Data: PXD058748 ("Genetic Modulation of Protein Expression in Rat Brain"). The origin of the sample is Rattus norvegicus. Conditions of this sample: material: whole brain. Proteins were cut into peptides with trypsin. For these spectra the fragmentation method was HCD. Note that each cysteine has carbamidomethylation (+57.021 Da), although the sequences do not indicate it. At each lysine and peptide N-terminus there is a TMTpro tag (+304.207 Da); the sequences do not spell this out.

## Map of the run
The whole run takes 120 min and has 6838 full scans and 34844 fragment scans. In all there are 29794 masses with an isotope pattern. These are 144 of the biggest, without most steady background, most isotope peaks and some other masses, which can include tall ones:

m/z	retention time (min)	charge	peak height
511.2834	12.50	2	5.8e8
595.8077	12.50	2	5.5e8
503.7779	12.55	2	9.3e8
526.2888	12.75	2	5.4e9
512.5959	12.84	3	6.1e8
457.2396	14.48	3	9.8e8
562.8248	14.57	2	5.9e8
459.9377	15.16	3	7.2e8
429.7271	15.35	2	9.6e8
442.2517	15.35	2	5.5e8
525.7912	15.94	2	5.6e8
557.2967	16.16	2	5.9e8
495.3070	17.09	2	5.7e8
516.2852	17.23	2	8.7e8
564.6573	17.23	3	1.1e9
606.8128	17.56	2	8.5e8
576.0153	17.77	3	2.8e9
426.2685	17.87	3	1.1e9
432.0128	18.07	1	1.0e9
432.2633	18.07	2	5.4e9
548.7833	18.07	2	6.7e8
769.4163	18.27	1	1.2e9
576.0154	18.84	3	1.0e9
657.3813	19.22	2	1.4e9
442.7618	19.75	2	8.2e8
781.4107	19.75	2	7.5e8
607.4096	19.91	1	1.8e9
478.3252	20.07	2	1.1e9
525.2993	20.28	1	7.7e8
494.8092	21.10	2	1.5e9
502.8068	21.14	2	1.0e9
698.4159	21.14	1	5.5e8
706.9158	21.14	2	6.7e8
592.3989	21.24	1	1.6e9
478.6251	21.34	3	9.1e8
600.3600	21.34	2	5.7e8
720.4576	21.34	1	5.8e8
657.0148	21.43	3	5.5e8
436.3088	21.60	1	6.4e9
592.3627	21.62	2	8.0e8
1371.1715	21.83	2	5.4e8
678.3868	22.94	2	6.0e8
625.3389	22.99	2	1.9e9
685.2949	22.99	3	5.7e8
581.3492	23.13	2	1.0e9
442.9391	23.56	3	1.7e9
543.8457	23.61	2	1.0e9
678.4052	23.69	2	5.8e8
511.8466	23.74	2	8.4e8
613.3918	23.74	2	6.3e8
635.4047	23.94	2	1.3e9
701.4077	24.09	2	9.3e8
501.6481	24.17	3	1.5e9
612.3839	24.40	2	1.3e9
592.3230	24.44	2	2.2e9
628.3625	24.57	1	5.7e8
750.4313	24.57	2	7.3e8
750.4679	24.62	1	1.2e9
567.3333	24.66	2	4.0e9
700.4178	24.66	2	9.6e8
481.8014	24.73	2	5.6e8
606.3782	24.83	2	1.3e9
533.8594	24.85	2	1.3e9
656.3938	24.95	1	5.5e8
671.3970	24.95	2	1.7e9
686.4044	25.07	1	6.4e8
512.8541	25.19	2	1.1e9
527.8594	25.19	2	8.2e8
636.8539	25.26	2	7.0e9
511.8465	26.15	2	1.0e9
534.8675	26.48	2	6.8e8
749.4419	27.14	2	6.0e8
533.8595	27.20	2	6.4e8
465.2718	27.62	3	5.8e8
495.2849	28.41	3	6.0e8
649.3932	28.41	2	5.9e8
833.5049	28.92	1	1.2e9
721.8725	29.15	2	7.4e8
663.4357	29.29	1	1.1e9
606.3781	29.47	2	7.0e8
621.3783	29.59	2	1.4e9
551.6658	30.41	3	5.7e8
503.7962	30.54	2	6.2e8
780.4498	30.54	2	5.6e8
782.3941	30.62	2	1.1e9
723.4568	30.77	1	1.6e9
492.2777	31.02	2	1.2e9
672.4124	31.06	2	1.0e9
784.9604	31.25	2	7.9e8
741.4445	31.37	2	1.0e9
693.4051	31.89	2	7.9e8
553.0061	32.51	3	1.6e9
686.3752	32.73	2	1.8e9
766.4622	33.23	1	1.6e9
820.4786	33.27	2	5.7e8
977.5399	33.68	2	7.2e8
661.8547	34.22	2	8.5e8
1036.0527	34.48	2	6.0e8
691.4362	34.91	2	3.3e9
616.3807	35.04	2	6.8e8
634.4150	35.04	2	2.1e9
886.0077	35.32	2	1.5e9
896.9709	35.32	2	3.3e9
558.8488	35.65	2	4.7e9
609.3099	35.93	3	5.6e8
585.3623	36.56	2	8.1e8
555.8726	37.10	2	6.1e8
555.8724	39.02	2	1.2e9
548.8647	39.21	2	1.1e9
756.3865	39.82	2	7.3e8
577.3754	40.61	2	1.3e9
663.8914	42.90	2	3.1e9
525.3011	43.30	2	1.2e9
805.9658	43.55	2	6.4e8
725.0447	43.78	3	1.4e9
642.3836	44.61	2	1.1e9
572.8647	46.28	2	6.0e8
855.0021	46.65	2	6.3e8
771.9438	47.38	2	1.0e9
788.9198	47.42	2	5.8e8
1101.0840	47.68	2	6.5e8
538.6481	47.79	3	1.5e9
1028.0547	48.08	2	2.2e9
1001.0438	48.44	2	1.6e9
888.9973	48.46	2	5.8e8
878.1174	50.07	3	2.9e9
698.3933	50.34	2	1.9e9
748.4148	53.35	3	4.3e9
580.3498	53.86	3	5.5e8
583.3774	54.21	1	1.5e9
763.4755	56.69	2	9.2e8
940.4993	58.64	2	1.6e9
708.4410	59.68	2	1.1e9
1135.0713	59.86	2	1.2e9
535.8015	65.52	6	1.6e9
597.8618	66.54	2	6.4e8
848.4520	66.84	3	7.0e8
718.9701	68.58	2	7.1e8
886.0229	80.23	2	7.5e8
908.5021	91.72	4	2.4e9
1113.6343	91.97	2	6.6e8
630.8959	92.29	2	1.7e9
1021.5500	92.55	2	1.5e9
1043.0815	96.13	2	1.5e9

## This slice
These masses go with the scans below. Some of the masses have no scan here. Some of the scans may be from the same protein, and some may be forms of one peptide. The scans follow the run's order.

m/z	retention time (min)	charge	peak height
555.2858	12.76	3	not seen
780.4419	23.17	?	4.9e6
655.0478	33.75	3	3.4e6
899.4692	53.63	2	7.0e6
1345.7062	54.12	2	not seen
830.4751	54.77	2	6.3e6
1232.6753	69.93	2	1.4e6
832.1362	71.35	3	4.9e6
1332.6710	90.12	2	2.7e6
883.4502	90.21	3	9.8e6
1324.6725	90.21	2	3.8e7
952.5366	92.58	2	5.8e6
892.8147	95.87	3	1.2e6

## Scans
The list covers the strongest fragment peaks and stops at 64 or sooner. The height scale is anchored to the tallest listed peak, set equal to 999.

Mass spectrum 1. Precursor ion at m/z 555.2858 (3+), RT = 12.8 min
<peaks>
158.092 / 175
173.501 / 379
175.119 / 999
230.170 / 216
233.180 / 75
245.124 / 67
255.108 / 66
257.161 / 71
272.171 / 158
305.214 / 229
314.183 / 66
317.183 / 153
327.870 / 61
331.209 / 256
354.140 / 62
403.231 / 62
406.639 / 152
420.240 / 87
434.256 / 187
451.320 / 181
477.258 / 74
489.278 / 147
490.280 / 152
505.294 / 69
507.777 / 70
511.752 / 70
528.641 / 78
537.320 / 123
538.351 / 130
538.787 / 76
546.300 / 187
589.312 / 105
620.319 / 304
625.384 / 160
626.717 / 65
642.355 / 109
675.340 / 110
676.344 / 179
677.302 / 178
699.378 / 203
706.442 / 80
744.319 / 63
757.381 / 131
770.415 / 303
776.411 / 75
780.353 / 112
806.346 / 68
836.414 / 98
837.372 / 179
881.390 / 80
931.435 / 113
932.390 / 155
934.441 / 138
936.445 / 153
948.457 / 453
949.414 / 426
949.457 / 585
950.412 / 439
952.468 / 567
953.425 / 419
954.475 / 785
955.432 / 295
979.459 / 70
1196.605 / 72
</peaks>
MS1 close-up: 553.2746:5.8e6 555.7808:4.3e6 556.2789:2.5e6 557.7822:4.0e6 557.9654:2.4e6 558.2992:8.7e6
Top hit: EADHHAGPELQR
How sure: confident
From: Anion exchange protein (Slc4a7, A0A0K0WYI6)
Fragment annotation: 158.09 = y1-NH3, 175.12 = y1, 305.21 = whole tag, 434.26 = b1, 505.29 = b2, 511.75 = b7(2+), 620.32 = b3, 642.36 = y5, 699.38 = y6, 757.38 = b4, 770.42 = y7

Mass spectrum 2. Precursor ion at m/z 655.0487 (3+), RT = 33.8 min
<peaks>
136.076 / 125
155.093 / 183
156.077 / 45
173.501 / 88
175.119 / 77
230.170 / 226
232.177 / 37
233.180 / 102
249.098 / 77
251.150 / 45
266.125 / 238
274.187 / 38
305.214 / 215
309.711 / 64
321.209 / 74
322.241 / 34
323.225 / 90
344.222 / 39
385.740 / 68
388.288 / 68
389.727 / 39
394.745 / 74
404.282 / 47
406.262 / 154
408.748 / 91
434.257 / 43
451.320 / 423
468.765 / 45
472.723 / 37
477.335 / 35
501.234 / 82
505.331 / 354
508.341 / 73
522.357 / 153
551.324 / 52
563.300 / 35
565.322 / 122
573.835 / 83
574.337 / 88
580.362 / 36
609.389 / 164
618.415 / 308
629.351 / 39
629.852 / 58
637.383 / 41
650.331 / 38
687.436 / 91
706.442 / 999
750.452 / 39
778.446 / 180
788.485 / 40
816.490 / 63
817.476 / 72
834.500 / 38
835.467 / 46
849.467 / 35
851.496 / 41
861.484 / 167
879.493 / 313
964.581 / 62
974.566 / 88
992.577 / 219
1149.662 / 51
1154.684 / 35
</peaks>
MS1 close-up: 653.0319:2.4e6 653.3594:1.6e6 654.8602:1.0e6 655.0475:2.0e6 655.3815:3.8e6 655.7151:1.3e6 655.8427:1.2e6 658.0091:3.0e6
Top hit: TVICTIHQPSAK
How sure: confident
From: ATP-binding cassette subfamily G member 4 (Abcg4, D3ZCM3)
Fragment annotation: 251.15 = internal IH, 266.13 = internal HQ, 305.21 = whole tag, 406.26 = b1, 408.75 = y5-H2O(2+), 451.32 = y1, 477.34 = a2, 505.33 = b2, 522.36 = y2, 565.32 = b7(2+), 609.39 = y3, 618.42 = b3, 629.35 = b8(2+), 629.85 = b8(2+) iso1, 706.44 = y4, 750.45 = a4, 778.45 = b4, 816.49 = y5-H2O, 817.48 = y5-NH3, 834.50 = y5, 851.50 = a5, 861.48 = b5-H2O, 879.49 = b5, 964.58 = a6, 974.57 = b6-H2O, 992.58 = b6

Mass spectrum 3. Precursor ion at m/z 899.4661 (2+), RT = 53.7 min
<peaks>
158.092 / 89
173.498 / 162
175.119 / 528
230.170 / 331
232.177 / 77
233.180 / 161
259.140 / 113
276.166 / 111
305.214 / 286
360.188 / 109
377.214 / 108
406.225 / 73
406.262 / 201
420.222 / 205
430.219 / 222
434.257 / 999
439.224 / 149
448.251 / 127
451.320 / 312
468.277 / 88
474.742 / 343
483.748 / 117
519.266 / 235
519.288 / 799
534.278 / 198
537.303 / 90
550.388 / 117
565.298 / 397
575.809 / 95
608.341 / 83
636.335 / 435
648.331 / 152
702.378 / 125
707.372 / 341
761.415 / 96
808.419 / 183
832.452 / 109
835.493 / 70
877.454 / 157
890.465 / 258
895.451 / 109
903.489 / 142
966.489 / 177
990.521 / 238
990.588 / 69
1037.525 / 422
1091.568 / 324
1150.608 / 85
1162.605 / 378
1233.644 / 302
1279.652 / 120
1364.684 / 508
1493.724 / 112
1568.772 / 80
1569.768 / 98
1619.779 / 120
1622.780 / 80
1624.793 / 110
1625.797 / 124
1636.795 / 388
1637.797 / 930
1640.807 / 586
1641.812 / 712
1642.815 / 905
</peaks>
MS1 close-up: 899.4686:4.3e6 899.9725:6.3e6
Top hit: EMAATSAAIEAATTR
How sure: confident
From: Huntingtin interacting protein 1 (Hip1, A0ABK0LGQ7)
Fragment annotation: 158.09 = y1-NH3, 175.12 = y1, 259.14 = y2-NH3, 276.17 = y2, 305.21 = whole tag, 360.19 = y3-NH3, 377.21 = y3, 406.26 = a1, 434.26 = b1, 448.25 = y4, 519.29 = y5, 537.30 = a2, 565.30 = b2, 608.34 = a3, 636.34 = b3, 648.33 = y6, 707.37 = b4, 761.42 = y7, 808.42 = b5, 832.45 = y8, 890.47 = prec-H2O(2+), 895.45 = b6, 903.49 = y9, 966.49 = b7, 990.52 = y10, 1037.53 = b8, 1091.57 = y11, 1150.61 = b9, 1162.61 = y12, 1233.64 = y13, 1279.65 = b10, 1364.68 = y14

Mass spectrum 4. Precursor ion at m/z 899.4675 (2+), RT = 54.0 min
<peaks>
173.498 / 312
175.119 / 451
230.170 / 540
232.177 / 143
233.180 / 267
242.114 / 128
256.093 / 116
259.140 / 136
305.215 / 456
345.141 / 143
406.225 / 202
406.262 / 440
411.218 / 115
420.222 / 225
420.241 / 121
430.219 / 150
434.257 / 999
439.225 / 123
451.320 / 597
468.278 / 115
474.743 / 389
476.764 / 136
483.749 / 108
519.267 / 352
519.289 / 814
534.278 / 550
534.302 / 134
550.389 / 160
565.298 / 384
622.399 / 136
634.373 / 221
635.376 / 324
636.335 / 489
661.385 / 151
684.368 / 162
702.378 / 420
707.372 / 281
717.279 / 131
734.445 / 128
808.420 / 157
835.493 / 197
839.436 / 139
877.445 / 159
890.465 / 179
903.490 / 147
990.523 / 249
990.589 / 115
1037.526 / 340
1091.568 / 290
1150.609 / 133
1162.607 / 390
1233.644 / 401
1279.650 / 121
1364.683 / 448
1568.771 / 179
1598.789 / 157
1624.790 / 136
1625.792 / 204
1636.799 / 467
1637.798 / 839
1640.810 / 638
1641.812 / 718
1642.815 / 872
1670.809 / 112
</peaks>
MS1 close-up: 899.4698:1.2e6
Same precursor as scan 3 and at about the same time. The peaks in common include that scan's y1, y5, y9, y10, y11, y12, y13 and y14.
Top hit: EMAATSAAIEAATTR
How sure: confident
From: Huntingtin interacting protein 1 (Hip1, A0ABK0LGQ7)
Fragment annotation: 175.12 = y1, 259.14 = y2-NH3, 305.22 = whole tag, 406.26 = a1, 434.26 = b1, 519.29 = y5, 565.30 = b2, 636.34 = b3, 707.37 = b4, 808.42 = b5, 877.45 = b6-H2O, 890.47 = prec-H2O(2+), 903.49 = y9, 990.52 = y10, 1037.53 = b8, 1091.57 = y11, 1150.61 = b9, 1162.61 = y12, 1233.64 = y13, 1279.65 = b10, 1364.68 = y14

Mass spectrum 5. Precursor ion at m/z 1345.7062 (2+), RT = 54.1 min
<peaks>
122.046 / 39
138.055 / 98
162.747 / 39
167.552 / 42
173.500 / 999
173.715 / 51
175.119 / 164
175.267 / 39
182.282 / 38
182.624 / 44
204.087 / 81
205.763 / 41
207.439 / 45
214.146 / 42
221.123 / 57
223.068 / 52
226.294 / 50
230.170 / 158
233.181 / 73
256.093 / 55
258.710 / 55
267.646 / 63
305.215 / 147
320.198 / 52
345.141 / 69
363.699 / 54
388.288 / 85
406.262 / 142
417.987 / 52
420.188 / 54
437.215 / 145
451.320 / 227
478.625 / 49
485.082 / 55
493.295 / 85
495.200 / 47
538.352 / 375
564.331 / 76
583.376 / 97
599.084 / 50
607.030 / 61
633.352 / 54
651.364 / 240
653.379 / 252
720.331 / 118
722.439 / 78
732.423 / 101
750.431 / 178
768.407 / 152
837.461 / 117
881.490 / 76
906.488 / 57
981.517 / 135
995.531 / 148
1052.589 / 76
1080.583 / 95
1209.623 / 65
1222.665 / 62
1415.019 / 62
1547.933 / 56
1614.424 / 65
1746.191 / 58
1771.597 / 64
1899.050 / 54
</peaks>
Top hit: TSASVSSGVESATNLNLDDSK
How sure: confident
From: Trans-Golgi network integral membrane protein TGN38 (Ttgn1, P19814)
Fragment annotation: 305.22 = whole tag, 406.26 = b1, 451.32 = y1, 493.30 = b2, 538.35 = y2, 564.33 = b3, 633.35 = b4-H2O, 651.36 = b4, 653.38 = y3, 722.44 = a5, 732.42 = b5-H2O, 750.43 = b5, 768.41 = y4, 837.46 = b6, 881.49 = y5, 906.49 = b7-H2O, 981.52 = b8, 995.53 = y6, 1052.59 = a9, 1080.58 = b9, 1209.62 = b10, 1222.67 = y8

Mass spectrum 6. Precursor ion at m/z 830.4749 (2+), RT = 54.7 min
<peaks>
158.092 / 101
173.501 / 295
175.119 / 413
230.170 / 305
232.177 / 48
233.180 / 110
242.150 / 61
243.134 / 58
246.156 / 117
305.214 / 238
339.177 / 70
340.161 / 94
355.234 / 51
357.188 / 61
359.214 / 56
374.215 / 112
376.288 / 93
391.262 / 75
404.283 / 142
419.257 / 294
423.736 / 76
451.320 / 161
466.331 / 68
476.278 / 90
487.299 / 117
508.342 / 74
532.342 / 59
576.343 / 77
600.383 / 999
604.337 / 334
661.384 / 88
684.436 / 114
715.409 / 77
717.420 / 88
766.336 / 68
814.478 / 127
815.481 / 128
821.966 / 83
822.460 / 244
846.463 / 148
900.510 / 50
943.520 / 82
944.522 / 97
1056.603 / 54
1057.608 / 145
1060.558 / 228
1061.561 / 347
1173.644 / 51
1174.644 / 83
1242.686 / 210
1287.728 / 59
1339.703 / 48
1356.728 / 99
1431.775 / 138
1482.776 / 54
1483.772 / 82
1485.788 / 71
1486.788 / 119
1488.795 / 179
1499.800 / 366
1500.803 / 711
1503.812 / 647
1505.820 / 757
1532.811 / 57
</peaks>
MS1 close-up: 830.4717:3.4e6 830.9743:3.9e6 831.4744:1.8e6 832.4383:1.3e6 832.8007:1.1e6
Top hit: NGQLEVDIIQAR
How sure: confident
From: Regulating synaptic membrane exocytosis protein 4 (Rims4, Q8CIX1)
Fragment annotation: 158.09 = y1-NH3, 175.12 = y1, 246.16 = y2, 305.21 = whole tag, 355.23 = internal IIQ, 357.19 = y3-NH3, 374.22 = y3, 391.26 = a1, 419.26 = b1, 476.28 = b2, 487.30 = y4, 576.34 = a3, 600.38 = y5, 604.34 = b3, 715.41 = y6, 717.42 = b4, 814.48 = y7, 815.48 = y7 iso1, 846.46 = b5, 943.52 = y8, 944.52 = y8 iso1, 1056.60 = y9, 1060.56 = b7, 1173.64 = b8

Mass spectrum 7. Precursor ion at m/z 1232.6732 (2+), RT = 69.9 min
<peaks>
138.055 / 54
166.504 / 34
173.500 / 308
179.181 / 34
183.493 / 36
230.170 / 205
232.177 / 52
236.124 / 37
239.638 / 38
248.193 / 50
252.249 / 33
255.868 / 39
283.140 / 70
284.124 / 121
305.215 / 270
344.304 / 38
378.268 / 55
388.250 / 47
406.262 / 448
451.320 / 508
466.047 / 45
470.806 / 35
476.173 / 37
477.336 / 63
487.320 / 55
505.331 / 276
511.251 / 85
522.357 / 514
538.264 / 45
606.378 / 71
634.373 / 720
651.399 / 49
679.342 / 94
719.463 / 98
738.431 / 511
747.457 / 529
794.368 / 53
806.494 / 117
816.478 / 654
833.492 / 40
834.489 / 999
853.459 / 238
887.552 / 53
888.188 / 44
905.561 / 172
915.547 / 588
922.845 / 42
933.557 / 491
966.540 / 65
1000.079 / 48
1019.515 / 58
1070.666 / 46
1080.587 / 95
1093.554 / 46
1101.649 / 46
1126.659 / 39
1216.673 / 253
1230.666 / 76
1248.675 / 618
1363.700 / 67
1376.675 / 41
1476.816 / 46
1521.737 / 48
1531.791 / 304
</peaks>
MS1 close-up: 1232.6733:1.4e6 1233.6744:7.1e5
Top hit: TVELSVPADPANLDSEAK
How sure: confident
From: Acetyl-CoA carboxylase 1 (Acaca, P11497)
Fragment annotation: 283.14 = internal PAN, 284.12 = internal PAD, 305.22 = whole tag, 378.27 = a1, 406.26 = b1, 451.32 = y1, 477.34 = a2, 487.32 = b2-H2O, 505.33 = b2, 511.25 = internal PANLD, 522.36 = y2, 606.38 = a3, 634.37 = b3, 651.40 = y3, 719.46 = a4, 738.43 = y4, 747.46 = b4, 806.49 = a5, 816.48 = b5-H2O, 834.49 = b5, 853.46 = y5, 905.56 = a6, 915.55 = b6-H2O, 933.56 = b6, 966.54 = y6, 1080.59 = y7, 1101.65 = b8, 1216.67 = b9, 1230.67 = y9-H2O, 1248.68 = y9, 1363.70 = y10, 1531.79 = y12

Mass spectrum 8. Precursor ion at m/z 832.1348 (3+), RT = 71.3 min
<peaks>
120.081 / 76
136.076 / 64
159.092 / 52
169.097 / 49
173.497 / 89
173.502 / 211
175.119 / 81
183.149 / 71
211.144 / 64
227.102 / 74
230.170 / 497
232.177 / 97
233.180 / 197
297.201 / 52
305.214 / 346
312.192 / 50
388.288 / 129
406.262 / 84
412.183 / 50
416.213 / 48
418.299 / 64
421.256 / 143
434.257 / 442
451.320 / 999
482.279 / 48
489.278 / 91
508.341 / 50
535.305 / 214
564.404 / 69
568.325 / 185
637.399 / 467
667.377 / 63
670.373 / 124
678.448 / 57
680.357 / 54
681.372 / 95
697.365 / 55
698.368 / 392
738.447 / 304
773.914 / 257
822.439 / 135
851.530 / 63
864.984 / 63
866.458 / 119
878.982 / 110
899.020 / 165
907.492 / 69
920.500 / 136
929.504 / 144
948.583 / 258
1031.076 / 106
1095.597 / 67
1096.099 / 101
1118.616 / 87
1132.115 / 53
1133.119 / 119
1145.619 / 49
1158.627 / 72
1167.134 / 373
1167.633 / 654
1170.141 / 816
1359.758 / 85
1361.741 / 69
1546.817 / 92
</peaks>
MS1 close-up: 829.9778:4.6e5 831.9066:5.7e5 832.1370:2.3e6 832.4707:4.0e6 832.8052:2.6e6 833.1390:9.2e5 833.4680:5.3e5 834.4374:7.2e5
Top hit: ETYPALRPEANPLTWK
How sure: confident
From: Alpha-aminoadipic semialdehyde synthase, mitochondrial (Aass, A2VCW9)
Fragment annotation: 136.08 = immonium Y, 159.09 = immonium W, 169.10 = internal PA, 183.15 = internal PL-CO, 211.14 = internal PL, 227.10 = internal PE, 305.21 = whole tag, 312.19 = internal PLT, 406.26 = a1, 412.18 = internal PEAN, 434.26 = b1, 451.32 = y1, 535.31 = b2, 568.33 = b7(2+), 637.40 = y2, 670.37 = a3, 680.36 = b3-H2O, 681.37 = b9(2+), 698.37 = b3, 738.45 = y3, 773.91 = b11(2+), 822.44 = b12(2+), 851.53 = y4, 866.46 = b5, 878.98 = b13(2+), 899.02 = y13(2+), 920.50 = b14-H2O(2+), 929.50 = b14(2+), 948.58 = y5, 1031.08 = y15(2+), 1118.62 = b7-NH3, 1359.76 = y9, 1361.74 = b9, 1546.82 = b11

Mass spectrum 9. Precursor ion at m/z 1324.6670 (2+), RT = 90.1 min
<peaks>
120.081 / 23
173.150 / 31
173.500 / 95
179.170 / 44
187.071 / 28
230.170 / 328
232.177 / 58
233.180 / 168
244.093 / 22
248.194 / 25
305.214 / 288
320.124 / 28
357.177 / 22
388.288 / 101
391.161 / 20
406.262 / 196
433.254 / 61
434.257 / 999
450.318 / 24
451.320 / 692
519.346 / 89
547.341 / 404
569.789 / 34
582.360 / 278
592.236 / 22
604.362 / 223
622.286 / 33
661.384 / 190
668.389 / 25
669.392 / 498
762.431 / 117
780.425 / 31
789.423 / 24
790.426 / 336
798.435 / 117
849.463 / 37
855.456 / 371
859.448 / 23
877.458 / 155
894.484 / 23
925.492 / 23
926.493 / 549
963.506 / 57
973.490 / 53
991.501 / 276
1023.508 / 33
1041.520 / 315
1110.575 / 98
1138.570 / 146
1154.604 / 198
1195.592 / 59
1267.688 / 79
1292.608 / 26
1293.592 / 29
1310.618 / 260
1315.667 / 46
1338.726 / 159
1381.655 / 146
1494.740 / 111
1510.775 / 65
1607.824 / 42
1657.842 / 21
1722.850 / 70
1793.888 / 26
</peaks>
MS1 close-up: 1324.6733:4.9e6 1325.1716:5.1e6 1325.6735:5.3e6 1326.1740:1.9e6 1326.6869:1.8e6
Top hit: ELGGESNFGDALLDAGESMK
How sure: confident
From: Endophilin-A2 (Sh3gl1, O35964)
Fragment annotation: 120.08 = immonium F, 187.07 = internal GE, 244.09 = internal GGE, 305.21 = whole tag, 320.12 = internal FGD, 357.18 = internal LGGE, 391.16 = internal FGDA, 406.26 = a1, 434.26 = b1, 451.32 = y1, 519.35 = a2, 547.34 = b2, 582.36 = y2, 604.36 = b3, 661.38 = b4, 669.39 = y3, 762.43 = a5, 780.43 = y4-H2O, 790.43 = b5, 798.44 = y4, 849.46 = a6, 855.46 = y5, 859.45 = b6-H2O, 877.46 = b6, 926.49 = y6, 963.51 = a7, 973.49 = b7-H2O, 991.50 = b7, 1023.51 = y7-H2O, 1041.52 = y7, 1110.58 = a8, 1138.57 = b8, 1154.60 = y8, 1195.59 = b9, 1267.69 = y9, 1292.61 = b10-H2O, 1293.59 = b10-NH3, 1310.62 = b10, 1315.67 = prec-H2O(2+), 1338.73 = y10, 1381.66 = b11, 1494.74 = b12, 1510.78 = y12, 1607.82 = b13, 1657.84 = y13, 1722.85 = b14, 1793.89 = b15

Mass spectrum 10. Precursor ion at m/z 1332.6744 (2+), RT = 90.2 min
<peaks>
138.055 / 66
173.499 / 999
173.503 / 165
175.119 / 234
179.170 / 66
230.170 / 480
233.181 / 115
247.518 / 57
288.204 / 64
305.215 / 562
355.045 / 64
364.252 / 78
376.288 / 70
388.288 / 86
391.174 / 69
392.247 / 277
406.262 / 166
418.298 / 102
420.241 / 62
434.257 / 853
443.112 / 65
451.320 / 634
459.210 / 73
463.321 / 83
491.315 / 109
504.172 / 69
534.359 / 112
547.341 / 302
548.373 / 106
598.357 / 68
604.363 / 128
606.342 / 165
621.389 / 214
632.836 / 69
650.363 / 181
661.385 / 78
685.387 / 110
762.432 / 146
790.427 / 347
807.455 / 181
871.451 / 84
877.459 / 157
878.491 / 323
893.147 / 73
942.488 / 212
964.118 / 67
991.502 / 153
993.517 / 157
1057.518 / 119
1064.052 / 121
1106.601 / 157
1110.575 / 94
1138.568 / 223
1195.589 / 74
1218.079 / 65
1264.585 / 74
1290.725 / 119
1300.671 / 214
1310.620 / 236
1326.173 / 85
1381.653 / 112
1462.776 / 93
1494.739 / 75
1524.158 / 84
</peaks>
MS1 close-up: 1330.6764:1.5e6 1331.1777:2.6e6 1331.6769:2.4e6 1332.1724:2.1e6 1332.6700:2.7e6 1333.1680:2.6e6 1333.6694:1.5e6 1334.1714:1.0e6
Relative to scan 9, this peptide measures about 16.01 Da heavier. Recurring here: that scan's b6, b7, b8, b9, b10, b11, b12 and y1. Moved by the same mass: that scan's y5 to 871.45, y6 to 942.49, y7 to 1057.52.
Top hit: ELGGESNFGDALLDAGESM(+15.99)K
How sure: confident
From: Endophilin-A2 (Sh3gl1, O35964)
Fragment annotation: 305.22 = whole tag, 406.26 = a1, 434.26 = b1, 451.32 = y1, 534.36 = y2-CH4SO, 547.34 = b2, 598.36 = y2, 604.36 = b3, 621.39 = y3-CH4SO, 661.39 = b4, 685.39 = y3, 762.43 = a5, 790.43 = b5, 807.46 = y5-CH4SO, 871.45 = y5, 877.46 = b6, 878.49 = y6-CH4SO, 942.49 = y6, 991.50 = b7, 993.52 = y7-CH4SO, 1057.52 = y7, 1106.60 = y8-CH4SO, 1110.58 = a8, 1138.57 = b8, 1195.59 = b9, 1290.73 = y10-CH4SO, 1300.67 = prec-CH4SO(2+), 1310.62 = b10, 1381.65 = b11, 1462.78 = y12-CH4SO, 1494.74 = b12

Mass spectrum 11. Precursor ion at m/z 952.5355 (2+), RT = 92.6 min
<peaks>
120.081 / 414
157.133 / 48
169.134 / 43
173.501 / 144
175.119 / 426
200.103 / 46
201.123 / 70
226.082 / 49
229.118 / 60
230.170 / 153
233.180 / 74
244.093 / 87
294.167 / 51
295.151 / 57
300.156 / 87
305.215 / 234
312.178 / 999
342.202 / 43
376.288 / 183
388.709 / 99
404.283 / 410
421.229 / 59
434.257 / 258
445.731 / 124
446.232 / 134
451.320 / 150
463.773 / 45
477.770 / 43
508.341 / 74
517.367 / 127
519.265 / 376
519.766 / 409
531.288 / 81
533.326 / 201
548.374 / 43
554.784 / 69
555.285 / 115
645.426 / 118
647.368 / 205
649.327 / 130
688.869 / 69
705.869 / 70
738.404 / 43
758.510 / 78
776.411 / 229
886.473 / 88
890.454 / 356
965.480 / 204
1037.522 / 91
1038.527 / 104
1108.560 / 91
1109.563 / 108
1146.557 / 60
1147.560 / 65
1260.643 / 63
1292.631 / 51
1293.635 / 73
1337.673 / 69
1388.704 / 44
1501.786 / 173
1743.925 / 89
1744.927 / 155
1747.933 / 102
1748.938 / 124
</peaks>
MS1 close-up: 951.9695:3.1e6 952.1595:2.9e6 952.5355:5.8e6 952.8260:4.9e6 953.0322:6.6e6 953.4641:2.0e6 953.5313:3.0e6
Top hit: VLQLMENQIGAVER
How sure: confident
From: Slit homolog 1 protein (Slit1, O88279)
Fragment annotation: 175.12 = y1, 305.22 = whole tag, 376.29 = a1, 404.28 = b1, 517.37 = b2, 531.29 = y5, 645.43 = b3, 758.51 = b4, 886.47 = y8, 1146.56 = y10, 1147.56 = y10 iso1
Apparently also in the isolation window: EVNENFAIDLIAQQPVNEVDHR (3+, m/z 952.16): 312.18 = y2, 533.33 = b2, 647.37 = b3, 776.41 = b4, 890.45 = b5, 965.48 = y8, 1037.52 = b6, 1108.56 = b7, 1292.63 = y11

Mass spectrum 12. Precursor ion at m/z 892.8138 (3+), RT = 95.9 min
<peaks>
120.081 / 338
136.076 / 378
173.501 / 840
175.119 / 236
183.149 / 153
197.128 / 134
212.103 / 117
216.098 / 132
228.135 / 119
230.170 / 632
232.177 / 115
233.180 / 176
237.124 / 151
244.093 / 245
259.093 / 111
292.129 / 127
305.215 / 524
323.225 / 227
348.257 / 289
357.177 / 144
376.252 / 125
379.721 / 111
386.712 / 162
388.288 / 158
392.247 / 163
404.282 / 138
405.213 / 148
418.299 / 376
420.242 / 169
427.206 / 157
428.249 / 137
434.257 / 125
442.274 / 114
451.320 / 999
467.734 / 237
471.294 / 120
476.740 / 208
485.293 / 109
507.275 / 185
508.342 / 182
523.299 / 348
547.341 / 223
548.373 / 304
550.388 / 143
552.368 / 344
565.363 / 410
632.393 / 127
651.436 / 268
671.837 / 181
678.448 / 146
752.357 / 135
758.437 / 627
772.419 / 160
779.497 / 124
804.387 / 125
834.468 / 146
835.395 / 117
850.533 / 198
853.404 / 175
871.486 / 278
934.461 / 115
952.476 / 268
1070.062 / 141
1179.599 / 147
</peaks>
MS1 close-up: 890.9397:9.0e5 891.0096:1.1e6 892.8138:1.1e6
Top hit: SDMNTVLNYIFSHAQVTK
How sure: confident
From: Acetyl-CoA carboxylase 1 (Acaca, P11497)
Fragment annotation: 120.08 = immonium F, 136.08 = immonium Y, 305.22 = whole tag, 392.25 = b1, 428.25 = internal NTVL, 451.32 = y1, 485.29 = y6-H2O(2+), 507.28 = b2, 552.37 = y2, 651.44 = y3, 752.36 = b4, 779.50 = y4, 835.40 = b5-H2O, 850.53 = y5, 853.40 = b5, 934.46 = b6-H2O, 952.48 = b6, 1179.60 = b8

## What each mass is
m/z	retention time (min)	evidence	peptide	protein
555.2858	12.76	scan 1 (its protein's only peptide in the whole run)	EADHHAGPELQR	Slc4a7 (rests on one peptide)
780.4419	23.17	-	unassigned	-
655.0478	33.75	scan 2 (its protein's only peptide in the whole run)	TVICTIHQPSAK	Abcg4 (rests on one peptide)
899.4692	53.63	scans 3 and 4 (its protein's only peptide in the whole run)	EMAATSAAIEAATTR	Hip1 (rests on one peptide)
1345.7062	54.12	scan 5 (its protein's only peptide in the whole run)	TSASVSSGVESATNLNLDDSK	Ttgn1 (rests on one peptide)
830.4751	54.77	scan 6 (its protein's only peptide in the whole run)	NGQLEVDIIQAR	Rims4 (rests on one peptide)
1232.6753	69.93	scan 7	TVELSVPADPANLDSEAK	Acaca
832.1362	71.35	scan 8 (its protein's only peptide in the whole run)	ETYPALRPEANPLTWK	Aass (rests on one peptide)
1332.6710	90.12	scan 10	ELGGESNFGDALLDAGESM(+15.99)K	Sh3gl1
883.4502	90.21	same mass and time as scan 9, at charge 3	ELGGESNFGDALLDAGESMK	Sh3gl1
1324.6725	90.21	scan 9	ELGGESNFGDALLDAGESMK	Sh3gl1
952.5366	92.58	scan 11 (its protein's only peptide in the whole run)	VLQLMENQIGAVER	Slit1 (rests on one peptide)
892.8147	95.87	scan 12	SDMNTVLNYIFSHAQVTK	Acaca

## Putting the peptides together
- Scans 7 and 12: 2 peptides of Acetyl-CoA carboxylase 1 (Acaca, P11497). These scans cover residues 1018-1035 and 1991-2008 of its 2345 residues.